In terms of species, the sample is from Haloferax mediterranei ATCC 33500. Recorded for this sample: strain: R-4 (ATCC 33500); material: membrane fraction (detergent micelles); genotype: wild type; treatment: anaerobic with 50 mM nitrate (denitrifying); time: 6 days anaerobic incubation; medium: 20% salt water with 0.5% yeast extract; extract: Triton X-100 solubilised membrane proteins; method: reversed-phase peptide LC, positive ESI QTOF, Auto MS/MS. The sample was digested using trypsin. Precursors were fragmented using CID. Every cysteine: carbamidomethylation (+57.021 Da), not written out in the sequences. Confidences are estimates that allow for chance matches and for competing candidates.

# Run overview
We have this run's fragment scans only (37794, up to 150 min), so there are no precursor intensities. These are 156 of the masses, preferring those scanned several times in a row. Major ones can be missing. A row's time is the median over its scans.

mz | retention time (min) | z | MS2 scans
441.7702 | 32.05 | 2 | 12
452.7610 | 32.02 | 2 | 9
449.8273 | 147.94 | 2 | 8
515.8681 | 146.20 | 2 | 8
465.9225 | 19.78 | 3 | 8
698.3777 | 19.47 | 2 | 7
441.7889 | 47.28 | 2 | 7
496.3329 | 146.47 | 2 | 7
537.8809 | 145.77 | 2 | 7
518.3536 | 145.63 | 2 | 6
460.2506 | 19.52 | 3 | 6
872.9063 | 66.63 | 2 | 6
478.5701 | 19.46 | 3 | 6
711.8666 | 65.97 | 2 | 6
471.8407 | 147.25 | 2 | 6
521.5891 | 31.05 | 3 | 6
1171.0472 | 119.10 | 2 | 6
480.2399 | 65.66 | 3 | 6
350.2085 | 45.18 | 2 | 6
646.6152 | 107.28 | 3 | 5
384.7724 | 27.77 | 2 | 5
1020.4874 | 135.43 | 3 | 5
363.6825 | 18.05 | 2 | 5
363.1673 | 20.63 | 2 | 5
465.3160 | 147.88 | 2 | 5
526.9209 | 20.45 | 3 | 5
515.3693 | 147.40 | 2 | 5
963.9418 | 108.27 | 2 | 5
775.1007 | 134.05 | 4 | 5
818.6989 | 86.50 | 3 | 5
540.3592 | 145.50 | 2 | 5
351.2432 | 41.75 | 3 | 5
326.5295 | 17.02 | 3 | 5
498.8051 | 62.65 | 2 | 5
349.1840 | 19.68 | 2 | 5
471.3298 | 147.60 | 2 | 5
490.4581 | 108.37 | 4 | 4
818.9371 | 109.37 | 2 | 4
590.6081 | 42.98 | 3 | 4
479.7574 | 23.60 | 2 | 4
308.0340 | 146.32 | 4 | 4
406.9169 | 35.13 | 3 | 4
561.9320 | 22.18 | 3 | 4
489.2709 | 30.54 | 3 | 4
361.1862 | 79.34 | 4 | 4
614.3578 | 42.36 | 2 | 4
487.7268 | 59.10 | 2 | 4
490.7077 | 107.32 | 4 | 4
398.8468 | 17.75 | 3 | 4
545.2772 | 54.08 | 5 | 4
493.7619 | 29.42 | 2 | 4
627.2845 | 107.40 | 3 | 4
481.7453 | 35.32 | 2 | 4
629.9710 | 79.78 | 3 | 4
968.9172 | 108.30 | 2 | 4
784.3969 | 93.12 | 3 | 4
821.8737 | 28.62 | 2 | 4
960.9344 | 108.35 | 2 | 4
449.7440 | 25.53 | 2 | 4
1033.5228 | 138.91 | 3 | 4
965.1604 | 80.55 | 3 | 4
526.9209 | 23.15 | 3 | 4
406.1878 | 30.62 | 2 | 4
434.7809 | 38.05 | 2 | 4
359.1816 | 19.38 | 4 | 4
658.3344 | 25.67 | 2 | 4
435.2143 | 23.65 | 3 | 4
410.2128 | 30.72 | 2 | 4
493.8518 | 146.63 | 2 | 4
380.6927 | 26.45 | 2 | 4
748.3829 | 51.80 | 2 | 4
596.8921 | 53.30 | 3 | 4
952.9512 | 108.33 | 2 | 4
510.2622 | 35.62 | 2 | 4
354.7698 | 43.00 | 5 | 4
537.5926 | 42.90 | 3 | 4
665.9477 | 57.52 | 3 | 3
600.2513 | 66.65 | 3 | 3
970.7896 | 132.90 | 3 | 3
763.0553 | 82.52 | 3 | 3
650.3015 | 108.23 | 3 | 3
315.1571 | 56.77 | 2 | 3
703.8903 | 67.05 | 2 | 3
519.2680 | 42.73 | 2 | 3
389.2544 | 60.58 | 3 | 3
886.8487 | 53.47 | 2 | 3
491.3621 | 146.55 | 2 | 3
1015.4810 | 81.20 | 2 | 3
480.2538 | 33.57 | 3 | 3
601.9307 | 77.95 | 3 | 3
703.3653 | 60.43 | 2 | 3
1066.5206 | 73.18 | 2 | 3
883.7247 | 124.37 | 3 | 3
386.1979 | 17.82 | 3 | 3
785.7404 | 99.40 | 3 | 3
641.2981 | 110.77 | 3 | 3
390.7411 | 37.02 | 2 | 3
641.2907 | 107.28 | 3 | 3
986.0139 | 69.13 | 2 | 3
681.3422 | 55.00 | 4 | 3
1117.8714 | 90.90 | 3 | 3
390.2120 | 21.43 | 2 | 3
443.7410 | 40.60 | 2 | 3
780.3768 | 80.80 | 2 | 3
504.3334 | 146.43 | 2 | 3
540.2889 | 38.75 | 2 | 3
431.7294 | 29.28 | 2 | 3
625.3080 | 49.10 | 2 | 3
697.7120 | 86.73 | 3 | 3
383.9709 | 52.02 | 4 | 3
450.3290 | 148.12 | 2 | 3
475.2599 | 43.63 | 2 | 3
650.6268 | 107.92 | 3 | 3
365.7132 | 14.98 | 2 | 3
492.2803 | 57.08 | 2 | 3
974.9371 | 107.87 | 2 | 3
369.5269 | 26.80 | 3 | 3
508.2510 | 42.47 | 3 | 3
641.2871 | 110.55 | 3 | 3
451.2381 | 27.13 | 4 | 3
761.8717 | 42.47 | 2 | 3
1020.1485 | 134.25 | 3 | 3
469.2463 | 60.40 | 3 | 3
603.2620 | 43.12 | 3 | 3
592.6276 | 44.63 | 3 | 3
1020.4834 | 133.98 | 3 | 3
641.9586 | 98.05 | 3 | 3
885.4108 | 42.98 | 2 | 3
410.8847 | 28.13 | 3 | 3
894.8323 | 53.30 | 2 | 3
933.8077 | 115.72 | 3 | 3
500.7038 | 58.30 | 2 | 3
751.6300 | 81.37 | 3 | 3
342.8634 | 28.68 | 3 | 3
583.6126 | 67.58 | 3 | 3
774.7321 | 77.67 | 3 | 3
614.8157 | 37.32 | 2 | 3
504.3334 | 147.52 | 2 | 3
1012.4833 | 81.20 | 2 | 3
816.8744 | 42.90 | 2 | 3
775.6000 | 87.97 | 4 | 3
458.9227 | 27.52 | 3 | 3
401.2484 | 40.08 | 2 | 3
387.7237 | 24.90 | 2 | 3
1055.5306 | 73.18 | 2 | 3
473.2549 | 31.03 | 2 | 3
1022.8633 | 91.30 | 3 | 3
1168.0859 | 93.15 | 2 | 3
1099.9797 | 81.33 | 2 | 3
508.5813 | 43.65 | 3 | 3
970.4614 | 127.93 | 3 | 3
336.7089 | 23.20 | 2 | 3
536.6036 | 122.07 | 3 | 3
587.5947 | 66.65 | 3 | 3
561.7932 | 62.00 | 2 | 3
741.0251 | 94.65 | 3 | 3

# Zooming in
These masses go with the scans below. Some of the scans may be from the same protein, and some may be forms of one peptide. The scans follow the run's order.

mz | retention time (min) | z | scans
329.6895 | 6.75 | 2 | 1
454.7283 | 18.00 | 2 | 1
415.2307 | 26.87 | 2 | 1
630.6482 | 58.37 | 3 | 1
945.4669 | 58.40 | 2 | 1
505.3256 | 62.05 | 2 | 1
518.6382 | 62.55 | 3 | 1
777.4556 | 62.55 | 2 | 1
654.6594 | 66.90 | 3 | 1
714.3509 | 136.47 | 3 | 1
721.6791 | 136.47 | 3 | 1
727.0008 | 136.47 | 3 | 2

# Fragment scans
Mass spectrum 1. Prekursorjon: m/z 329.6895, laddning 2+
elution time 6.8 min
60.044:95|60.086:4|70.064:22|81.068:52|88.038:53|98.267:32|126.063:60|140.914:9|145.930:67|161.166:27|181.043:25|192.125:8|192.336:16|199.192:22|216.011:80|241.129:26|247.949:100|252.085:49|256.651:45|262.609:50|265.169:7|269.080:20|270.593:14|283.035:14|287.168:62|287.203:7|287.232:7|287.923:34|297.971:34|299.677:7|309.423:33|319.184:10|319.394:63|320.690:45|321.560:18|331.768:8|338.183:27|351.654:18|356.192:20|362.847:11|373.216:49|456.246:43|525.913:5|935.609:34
What each peak is: none made
Putative peptide: unidentified

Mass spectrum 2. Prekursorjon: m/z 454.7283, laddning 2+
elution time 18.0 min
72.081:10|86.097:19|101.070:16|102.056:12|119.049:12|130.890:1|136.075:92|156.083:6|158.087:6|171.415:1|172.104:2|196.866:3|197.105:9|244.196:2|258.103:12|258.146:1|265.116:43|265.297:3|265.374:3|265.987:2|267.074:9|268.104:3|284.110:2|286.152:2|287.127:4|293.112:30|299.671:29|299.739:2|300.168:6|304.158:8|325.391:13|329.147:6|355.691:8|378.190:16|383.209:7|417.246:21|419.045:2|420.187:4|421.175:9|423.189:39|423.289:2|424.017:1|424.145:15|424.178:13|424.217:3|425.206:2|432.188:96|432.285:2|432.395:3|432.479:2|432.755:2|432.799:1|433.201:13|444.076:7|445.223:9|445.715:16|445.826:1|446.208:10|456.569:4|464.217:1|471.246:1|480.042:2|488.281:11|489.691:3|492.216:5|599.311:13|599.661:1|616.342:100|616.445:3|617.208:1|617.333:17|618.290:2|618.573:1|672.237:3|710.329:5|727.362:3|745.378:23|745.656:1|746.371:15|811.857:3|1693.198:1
What each peak is: {"y2 +ER": 304.158, "y3 +L": 417.246, "y4 +A": 488.281, "y5 +Q": 616.342, "y6 +E": 745.378, "b2 +YE": 293.112, "b3 +Q": 421.175, "b4 +A": 492.216, "y2-18": 286.152, "y5-17": 599.311, "y5-18^2": 299.671, "y6-18": 727.362, "a2": 265.116, "precursor-18^2": 445.715, "precursor-17^2": 446.208, "EQA internal": 329.147, "imm(L/I)": 86.097, "imm(Q)": 101.070, "imm(E)": 102.056, "imm(Y)": 136.075}
Putative peptide: YEQALER - 0.99

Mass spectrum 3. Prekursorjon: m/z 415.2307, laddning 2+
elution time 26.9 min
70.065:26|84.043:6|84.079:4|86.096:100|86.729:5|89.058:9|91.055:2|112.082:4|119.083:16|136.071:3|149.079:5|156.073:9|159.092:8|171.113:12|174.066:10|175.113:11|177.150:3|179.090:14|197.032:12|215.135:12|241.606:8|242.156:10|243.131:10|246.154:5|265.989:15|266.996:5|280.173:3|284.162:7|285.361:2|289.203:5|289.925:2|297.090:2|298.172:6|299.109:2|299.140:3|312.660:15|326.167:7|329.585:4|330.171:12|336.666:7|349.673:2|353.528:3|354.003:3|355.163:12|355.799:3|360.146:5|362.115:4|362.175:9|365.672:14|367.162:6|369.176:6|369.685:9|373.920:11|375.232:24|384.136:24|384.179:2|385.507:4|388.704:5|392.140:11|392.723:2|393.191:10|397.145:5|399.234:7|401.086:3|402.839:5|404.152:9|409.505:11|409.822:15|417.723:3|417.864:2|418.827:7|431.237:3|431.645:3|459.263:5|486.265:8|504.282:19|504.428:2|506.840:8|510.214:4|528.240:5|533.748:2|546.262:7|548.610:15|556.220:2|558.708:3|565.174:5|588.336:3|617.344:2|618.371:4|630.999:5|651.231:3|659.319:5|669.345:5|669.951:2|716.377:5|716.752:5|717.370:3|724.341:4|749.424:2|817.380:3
What each peak is: {"y2 +AR": 246.154, "y4 +NA": 431.237, "y5 +D": 546.262, "y6^2 +L": 330.171, "y7 +G": 716.377, "b2 +LG": 171.113, "imm(L/I)": 86.096}
Putative peptide: LGLDNAAR - 0.65

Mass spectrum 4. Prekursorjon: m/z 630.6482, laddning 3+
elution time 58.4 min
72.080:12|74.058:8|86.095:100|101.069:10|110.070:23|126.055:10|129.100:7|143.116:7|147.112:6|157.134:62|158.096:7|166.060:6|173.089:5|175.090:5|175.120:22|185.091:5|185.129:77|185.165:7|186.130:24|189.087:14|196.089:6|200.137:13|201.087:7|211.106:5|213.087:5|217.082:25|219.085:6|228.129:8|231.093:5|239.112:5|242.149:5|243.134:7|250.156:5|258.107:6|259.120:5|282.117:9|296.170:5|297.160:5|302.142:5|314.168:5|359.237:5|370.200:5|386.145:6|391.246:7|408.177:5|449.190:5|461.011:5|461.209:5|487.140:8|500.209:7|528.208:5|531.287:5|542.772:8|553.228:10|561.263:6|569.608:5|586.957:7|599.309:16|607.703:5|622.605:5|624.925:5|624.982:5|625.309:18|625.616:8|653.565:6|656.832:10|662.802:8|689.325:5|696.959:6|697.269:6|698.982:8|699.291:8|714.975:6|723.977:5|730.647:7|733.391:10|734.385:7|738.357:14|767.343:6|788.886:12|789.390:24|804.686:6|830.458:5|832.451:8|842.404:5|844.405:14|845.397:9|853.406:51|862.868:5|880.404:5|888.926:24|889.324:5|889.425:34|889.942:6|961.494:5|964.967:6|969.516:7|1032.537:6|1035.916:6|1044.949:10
What each peak is: {"y1 +R": 175.120, "y3 +AL": 359.237, "y5 +GD": 531.287, "y7 +TT": 733.391, "y8 +V": 832.451, "y9 +H": 969.516, "y10^2 +D": 542.772, "y11^2 +I": 599.309, "y12^2 +D": 656.832, "y13^2 +Y": 738.357, "y14^2 +T": 788.886, "y15^2 +E": 853.406, "y16^2 +A": 888.926, "b2 +LA": 185.129, "b3 +E": 314.168, "y15-18^2": 844.405, "y16-17^2": 880.404, "a2": 157.134, "precursor-17^3": 624.982, "AE internal": 201.087, "imm(V)": 72.080, "imm(L/I)": 86.095, "imm(H)": 110.070, "y16^2 iso1": 889.425}
Putative peptide: LAETYDIDHVTTGDALR - 0.99

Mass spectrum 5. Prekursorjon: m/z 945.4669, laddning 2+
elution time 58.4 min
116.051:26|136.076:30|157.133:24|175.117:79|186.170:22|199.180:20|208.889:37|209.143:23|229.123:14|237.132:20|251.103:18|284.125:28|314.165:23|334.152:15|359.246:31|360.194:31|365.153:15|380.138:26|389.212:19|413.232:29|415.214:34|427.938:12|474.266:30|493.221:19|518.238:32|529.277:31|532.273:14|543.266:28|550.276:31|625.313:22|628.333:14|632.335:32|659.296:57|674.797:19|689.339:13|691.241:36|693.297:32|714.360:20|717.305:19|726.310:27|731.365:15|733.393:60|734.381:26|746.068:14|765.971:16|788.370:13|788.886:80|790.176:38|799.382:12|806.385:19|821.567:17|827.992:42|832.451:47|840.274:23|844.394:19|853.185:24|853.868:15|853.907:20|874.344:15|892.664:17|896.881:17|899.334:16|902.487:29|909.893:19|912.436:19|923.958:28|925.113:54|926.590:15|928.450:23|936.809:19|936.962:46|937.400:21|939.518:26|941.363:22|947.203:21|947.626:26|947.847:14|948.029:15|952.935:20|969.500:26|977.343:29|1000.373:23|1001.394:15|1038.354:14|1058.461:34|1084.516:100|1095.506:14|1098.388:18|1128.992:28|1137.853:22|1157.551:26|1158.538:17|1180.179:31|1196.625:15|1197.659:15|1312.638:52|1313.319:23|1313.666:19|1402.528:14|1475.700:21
The same neutral mass as scan 4, in a different charge state and at about the same time. Shared peaks include that scan's b3, y1, y3, y7, y8, y9 and y14^2.
What each peak is: {"y1 +R": 175.117, "y3 +AL": 359.246, "y4 +D": 474.266, "y6 +TG": 632.335, "y7 +T": 733.393, "y8 +V": 832.451, "y9 +H": 969.500, "y10 +D": 1084.516, "y12 +DI": 1312.638, "y13 +Y": 1475.700, "y14^2 +T": 788.886, "b3 +LAE": 314.165, "b4 +T": 415.214, "b6 +YD": 693.297, "b7 +I": 806.385, "b9 +DH": 1058.461, "b10 +V": 1157.551, "y15-18^2": 844.394, "b7-18": 788.370, "a2": 157.133, "precursor-17^2": 936.962, "imm(Y)": 136.076}
Putative peptide: LAETYDIDHVTTGDALR - 0.99

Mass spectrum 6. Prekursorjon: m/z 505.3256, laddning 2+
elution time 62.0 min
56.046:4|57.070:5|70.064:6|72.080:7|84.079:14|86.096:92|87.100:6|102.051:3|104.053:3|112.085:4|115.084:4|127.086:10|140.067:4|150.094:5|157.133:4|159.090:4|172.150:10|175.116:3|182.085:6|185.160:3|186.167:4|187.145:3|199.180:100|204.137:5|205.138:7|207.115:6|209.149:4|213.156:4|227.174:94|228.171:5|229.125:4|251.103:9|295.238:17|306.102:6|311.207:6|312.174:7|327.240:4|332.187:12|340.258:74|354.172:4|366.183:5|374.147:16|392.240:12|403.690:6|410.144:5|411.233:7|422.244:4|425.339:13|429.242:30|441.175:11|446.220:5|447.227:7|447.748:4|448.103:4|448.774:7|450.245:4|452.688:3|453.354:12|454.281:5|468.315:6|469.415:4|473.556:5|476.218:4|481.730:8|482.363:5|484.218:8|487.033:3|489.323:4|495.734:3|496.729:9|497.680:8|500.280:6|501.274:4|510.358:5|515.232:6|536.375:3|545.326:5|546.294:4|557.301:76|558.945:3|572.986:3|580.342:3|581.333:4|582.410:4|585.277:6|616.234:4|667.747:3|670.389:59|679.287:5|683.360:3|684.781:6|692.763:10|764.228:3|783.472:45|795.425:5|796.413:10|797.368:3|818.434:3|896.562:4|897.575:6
What each peak is: {"y2 +GK": 204.137, "y4 +GA": 332.187, "y5 +P": 429.242, "y6 +A": 500.280, "y7 +G": 557.301, "y8 +L": 670.389, "y9 +L": 783.472, "y9^2": 392.240, "y10 +L": 896.562, "y10^2": 448.774, "b2 +IL": 227.174, "b3 +L": 340.258, "b5 +LG": 510.358, "a2": 199.180, "imm(P)": 70.064, "imm(L/I)": 86.096, "imm(L/I) iso1": 87.100}
Putative peptide: ILLLGAPGAGK - 0.99

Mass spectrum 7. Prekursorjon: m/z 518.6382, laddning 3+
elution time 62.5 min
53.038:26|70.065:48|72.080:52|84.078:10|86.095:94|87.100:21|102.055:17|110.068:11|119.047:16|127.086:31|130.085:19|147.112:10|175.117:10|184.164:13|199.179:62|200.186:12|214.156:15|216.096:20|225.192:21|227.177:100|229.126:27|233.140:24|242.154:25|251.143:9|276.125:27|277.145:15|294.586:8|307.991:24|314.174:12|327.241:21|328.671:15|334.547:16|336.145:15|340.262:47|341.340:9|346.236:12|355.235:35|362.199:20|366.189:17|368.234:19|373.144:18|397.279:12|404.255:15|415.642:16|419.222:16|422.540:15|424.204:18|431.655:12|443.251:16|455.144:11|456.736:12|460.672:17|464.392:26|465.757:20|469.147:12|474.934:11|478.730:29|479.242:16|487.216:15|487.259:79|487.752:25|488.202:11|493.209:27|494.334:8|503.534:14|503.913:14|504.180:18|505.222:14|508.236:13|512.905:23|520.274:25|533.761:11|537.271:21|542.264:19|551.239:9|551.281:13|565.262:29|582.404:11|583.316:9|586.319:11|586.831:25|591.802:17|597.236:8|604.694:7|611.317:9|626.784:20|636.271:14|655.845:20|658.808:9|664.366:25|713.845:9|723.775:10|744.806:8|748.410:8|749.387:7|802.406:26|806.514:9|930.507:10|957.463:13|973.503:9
Compared with scan 6, this peptide measures about 544.26 Da heavier. Recurring here: scan 6's b2 and b3. Moved by the same mass, divided by the ion's charge: that scan's y2 to 748.410 (y7 here), y5 to 973.503 (y10 here), y9^2 to 664.366 (y14^2 here).
What each peak is: {"y1 +K": 147.112, "y3 +QS": 362.199, "y5 +GT": 520.274, "y7 +GK[Carbamyl]": 748.410, "y10 +PGA": 973.503, "y10^2": 487.259, "y12^2 +GA": 551.281, "y14^2 +LL": 664.366, "y14^3": 443.251, "b2 +IL": 227.177, "b3 +L": 340.262, "b9": 806.514, "y1-17": 130.085, "y7-17^2": 366.189, "y8-17": 802.406, "y14-17^2": 655.845, "a2": 199.179, "LLGA internal": 355.235, "LLLG internal": 397.279, "imm(P)": 70.065, "imm(L/I)": 86.095, "imm(L/I) iso1": 87.100}
Putative peptide: ILLLGAPGAGK[Carbamyl]GTQSK - 0.70; or ILLLGAPGAGKGTQSK[Carbamyl] - 0.10

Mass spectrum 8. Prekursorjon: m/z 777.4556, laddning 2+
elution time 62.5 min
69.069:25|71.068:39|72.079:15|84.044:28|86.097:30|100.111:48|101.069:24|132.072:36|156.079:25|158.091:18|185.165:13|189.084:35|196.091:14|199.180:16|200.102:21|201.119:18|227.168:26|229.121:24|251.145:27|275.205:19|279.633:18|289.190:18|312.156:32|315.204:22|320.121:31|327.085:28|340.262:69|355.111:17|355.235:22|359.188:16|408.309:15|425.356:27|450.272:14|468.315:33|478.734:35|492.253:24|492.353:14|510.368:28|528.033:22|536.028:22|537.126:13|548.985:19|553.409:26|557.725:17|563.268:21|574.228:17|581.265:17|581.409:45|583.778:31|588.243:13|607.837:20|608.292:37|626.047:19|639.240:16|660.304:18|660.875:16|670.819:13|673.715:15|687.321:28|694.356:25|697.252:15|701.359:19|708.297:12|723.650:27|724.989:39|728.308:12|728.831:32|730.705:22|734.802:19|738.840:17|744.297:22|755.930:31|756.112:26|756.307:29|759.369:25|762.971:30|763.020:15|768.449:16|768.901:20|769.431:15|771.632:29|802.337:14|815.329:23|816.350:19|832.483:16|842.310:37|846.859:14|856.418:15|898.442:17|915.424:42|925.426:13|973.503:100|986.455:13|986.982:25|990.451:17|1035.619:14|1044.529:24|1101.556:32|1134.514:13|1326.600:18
What each peak is: none made
Putative peptide: no confident match

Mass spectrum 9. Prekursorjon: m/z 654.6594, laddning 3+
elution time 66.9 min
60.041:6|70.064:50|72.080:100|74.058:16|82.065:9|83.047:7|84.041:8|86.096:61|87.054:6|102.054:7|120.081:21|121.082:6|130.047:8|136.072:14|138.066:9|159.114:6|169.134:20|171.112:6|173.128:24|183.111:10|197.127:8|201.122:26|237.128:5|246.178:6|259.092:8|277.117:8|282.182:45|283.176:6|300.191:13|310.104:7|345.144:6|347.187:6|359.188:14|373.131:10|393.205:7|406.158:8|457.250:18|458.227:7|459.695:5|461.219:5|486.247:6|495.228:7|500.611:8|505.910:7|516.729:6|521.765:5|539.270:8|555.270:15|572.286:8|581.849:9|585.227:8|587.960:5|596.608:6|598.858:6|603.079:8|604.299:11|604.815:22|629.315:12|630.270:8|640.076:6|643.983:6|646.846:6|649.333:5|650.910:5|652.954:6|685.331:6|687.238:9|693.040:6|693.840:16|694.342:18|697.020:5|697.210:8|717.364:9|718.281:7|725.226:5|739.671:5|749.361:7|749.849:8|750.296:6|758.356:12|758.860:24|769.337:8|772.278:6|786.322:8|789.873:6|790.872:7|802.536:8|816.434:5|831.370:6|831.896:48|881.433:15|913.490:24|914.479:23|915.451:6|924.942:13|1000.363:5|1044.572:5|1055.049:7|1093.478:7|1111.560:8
What each peak is: {"y5": 717.364, "y5^2": 359.188, "y6 +V": 816.434, "y7 +P": 913.490, "y7^2": 457.250, "y8^2 +E": 521.765, "y9^2 +T": 572.286, "y10^2 +N": 629.315, "y11^2 +E": 693.840, "y12^2 +E": 758.356, "y13^2 +F": 831.896, "y14^2 +V": 881.433, "y15^2 +S": 924.942, "b2 +LS": 201.122, "b3 +V": 300.191, "y11-17^2": 685.331, "y12-18^2": 749.361, "y12-17^2": 749.849, "b2-18": 183.111, "b3-18": 282.182, "a2": 173.128, "PV-28 internal": 169.134, "PV internal": 197.127, "EE internal": 259.092, "FE internal": 277.117, "FEE internal": 406.158, "imm(P)": 70.064, "imm(V)": 72.080, "imm(L/I)": 86.096, "imm(N)": 87.054, "imm(E)": 102.054, "imm(F)": 120.081, "y11^2 iso1": 694.342}
Putative peptide: LSVFEENTEPVIEHYR - 0.99

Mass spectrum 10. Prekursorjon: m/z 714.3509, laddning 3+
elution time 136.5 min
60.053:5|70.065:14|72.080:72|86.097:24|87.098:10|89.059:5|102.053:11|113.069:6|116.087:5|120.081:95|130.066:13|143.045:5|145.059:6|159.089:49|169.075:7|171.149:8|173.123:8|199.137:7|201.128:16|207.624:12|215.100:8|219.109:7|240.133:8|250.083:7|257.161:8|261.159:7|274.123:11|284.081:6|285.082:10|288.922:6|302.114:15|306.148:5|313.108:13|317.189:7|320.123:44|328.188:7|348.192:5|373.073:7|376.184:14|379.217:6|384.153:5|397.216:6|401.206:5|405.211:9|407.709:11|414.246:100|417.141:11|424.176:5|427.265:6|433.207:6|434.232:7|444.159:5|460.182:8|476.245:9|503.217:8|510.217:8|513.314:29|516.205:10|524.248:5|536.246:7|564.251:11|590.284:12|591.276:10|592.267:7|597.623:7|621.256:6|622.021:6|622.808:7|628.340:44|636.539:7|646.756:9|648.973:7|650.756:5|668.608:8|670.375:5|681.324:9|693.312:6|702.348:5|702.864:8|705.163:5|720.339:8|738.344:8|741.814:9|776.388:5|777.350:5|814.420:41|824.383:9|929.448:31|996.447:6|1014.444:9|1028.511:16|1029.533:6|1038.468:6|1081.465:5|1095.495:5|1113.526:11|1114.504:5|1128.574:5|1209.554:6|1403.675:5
What each peak is: {"y3 +AAR": 317.189, "y4 +P": 414.246, "y4^2": 207.624, "y5 +V": 513.314, "y5^2": 257.161, "y6 +D": 628.340, "y7 +W": 814.420, "y7^2": 407.709, "y8 +D": 929.448, "y9 +V": 1028.511, "y12 +FEV": 1403.675, "y12^2": 702.348, "b3 +GDF": 320.123, "b4 +I": 433.207, "b6 +SA": 591.276, "b7 +F": 738.344, "b9 +FE": 1014.444, "b10 +V": 1113.526, "y4-17": 397.216, "b3-18": 302.114, "b7-18": 720.339, "b9-18": 996.447, "b10-18": 1095.495, "a2": 145.059, "a4": 405.211, "VD internal": 215.100, "PAA internal": 240.133, "FI internal": 261.159, "EVV internal": 328.188, "FIS internal": 348.192, "DFI internal": 376.184, "DWD internal": 417.141, "VDWD internal": 516.205, "imm(P)": 70.065, "imm(V)": 72.080, "imm(L/I)": 86.097, "imm(F)": 120.081, "imm(W)": 159.089}
Putative peptide: GDFISAFFEVVDWDVPAAR - 0.99

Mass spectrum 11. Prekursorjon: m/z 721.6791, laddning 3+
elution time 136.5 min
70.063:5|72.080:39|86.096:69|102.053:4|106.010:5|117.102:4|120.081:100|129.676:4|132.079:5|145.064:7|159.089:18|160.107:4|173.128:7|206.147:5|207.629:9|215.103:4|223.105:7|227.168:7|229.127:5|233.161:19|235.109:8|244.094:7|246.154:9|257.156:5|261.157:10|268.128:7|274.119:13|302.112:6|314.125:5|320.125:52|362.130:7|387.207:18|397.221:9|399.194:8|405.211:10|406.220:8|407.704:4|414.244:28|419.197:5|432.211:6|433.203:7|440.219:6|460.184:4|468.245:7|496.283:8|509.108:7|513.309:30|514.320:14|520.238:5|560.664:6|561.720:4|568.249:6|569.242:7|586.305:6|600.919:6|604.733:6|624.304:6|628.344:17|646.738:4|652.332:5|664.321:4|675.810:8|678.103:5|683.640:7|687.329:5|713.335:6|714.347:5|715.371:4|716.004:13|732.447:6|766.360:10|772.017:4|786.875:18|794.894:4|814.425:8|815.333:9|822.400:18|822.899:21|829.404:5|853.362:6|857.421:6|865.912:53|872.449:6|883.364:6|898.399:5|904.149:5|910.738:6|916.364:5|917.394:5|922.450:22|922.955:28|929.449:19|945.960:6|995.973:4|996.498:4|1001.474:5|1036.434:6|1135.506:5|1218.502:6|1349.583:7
Against scan 10, this peptide measures about 21.98 Da heavier. Recurring here: that scan's b4, y4, y4^2, y5, y5^2, y6, y7 and y8. Moved by the same mass, divided by the ion's charge: scan 10's b9 to 1036.434, b10 to 1135.506, y12^2 to 713.335.
What each peak is: {"y2 +AR": 246.154, "y4 +PA": 414.244, "y4^2": 207.629, "y5 +V": 513.309, "y5^2": 257.156, "y6 +D": 628.344, "y7 +W": 814.425, "y8 +D": 929.449, "y12^2": 713.335, "y13^2 +F": 786.875, "y14^2 +A": 822.400, "y15^2 +S": 865.912, "y16^2 +I": 922.450, "y17^2 +F": 995.973, "y17^3": 664.321, "b3 +GDF": 320.125, "b4 +I": 433.203, "b5 +S": 520.238, "b9": 1036.434, "b10 +V": 1135.506, "b12 +VD": 1349.583, "y2-17": 229.127, "y4-17": 397.221, "y5-17": 496.283, "y7-17^2": 399.194, "b3-18": 302.112, "a4": 405.211, "precursor-17^3": 716.004, "VD internal": 215.103, "FI internal": 261.157, "imm(P)": 70.063, "imm(V)": 72.080, "imm(L/I)": 86.096, "imm(F)": 120.081, "imm(W)": 159.089, "y14^2 iso1": 822.899, "y16^2 iso1": 922.955}
Putative peptide: GDFISAFFEVVDWDVPAAR, carrying a sodium ion in place of a proton (+21.982 Da) at an undetermined site - 0.90

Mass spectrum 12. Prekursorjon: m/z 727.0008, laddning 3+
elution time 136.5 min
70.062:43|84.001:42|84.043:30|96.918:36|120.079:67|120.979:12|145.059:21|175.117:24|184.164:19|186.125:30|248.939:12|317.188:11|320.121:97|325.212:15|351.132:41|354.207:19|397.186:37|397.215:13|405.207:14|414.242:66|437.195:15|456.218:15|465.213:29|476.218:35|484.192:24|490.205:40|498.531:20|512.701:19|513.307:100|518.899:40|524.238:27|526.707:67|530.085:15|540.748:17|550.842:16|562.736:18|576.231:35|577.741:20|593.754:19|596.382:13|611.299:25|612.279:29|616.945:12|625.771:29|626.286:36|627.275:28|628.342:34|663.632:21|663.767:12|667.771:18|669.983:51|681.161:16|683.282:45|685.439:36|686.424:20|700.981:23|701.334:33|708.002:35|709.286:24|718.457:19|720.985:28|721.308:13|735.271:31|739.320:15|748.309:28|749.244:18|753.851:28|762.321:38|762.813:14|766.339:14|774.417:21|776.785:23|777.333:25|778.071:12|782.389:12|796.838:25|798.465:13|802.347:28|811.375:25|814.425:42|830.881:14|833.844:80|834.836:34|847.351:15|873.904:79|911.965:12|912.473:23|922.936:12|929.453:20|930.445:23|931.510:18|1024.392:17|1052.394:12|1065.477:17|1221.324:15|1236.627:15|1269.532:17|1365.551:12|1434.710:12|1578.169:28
Compared with scan 10, the neutral mass is about 37.95 Da heavier. Recurring here: that scan's b3, y3, y4, y5, y6, y7 and y8. Moved by the same mass, divided by the ion's charge: that scan's b9 to 1052.394, y12^2 to 721.308.
What each peak is: {"y1 +R": 175.117, "y3 +AA": 317.188, "y4 +P": 414.242, "y5 +V": 513.307, "y6 +D": 628.342, "y7 +W": 814.425, "y8 +D": 929.453, "y12^2": 721.308, "y15^2 +SAF": 873.904, "y16^2 +I": 930.445, "b3 +GDF": 320.121, "b9": 1052.394, "b12 +VVD": 1365.551, "y4-17": 397.215, "y6-17": 611.299, "y8-18^2": 456.218, "a2": 145.059, "precursor-18^3": 720.985, "imm(P)": 70.062, "imm(F)": 120.079}
Putative peptide: GDFISAFFEVVDWDVPAAR + a calcium ion in place of two protons (+37.947 Da) (site open) - 0.90

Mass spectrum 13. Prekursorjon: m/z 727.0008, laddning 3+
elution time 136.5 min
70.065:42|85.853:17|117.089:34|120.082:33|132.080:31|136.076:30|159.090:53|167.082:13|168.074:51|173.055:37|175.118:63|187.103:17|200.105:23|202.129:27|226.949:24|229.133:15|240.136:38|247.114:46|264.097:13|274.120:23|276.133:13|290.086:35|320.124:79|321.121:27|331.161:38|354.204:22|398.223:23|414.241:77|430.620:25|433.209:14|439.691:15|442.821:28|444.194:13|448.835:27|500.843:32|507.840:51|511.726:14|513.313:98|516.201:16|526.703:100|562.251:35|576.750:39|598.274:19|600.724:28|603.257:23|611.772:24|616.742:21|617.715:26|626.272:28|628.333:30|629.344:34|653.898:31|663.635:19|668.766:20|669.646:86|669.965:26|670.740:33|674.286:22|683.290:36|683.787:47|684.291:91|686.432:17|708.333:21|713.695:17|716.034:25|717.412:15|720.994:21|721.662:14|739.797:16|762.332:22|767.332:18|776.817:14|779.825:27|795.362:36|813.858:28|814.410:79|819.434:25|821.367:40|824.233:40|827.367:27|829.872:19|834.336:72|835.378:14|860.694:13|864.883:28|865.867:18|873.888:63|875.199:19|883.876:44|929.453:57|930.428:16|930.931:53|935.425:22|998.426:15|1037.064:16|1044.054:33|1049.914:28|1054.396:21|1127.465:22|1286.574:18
The same precursor as scan 12 and at about the same time. Shared peaks include scan 12's y1, y4, y5, y6, y7, y8, y15^2 and y16^2.
What each peak is: {"y1 +R": 175.118, "y4 +PAA": 414.241, "y5 +V": 513.313, "y6 +D": 628.333, "y7 +W": 814.410, "y8 +D": 929.453, "y15^2": 873.888, "y16^2 +I": 930.428, "y17^3 +F": 669.646, "b2 +GD": 173.055, "b3 +F": 320.124, "b4 +I": 433.209, "y2-17": 229.133, "y14-18^2": 821.367, "y15-18^2": 864.883, "precursor-18^3": 720.994, "imm(P)": 70.065, "imm(F)": 120.082, "imm(W)": 159.090}
Putative peptide: GDFISAFFEVVDWDVPAAR + a calcium ion in place of two protons (+37.947 Da) (site open) - 0.90

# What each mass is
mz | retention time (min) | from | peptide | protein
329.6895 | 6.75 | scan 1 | unlabelled | -
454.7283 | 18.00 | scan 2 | YEQALER | Superoxide dismutase (A0A059TWT2)
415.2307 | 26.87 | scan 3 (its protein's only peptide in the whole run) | LGLDNAAR (uncertain) | Flippase (I3R6H7), if the peptide is right (rests on one peptide)
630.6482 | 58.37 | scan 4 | LAETYDIDHVTTGDALR | adk
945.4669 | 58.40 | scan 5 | LAETYDIDHVTTGDALR | adk
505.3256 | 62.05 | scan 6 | ILLLGAPGAGK | adk
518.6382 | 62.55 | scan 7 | ILLLGAPGAGK[Carbamyl]GTQSK (uncertain) | adk, if the peptide is right
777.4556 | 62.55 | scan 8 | unlabelled | -
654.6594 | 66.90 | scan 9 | LSVFEENTEPVIEHYR | adk
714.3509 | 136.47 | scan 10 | GDFISAFFEVVDWDVPAAR | Superoxide dismutase (A0A059TWT2)
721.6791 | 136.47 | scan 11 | GDFISAFFEVVDWDVPAAR and a sodium ion in place of a proton (+21.982 Da), position not fixed by the fragments | Superoxide dismutase (A0A059TWT2)
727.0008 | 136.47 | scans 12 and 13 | GDFISAFFEVVDWDVPAAR with a calcium ion in place of two protons (+37.947 Da) (unlocalised) | Superoxide dismutase (A0A059TWT2)

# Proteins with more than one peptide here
- Scans 2, 10, 11, 12 and 13: 2 peptides of Superoxide dismutase (BM92_16000, A0A059TWT2). These scans cover residues 173-198 of its 200 residues.
- Scans 4, 5, 6 and 9: 3 peptides of Adenylate kinase (adk, M0ISQ8). These scans cover residues 9-19, 26-42 and 169-184 of its 212 residues. Scan 7 may belong here too.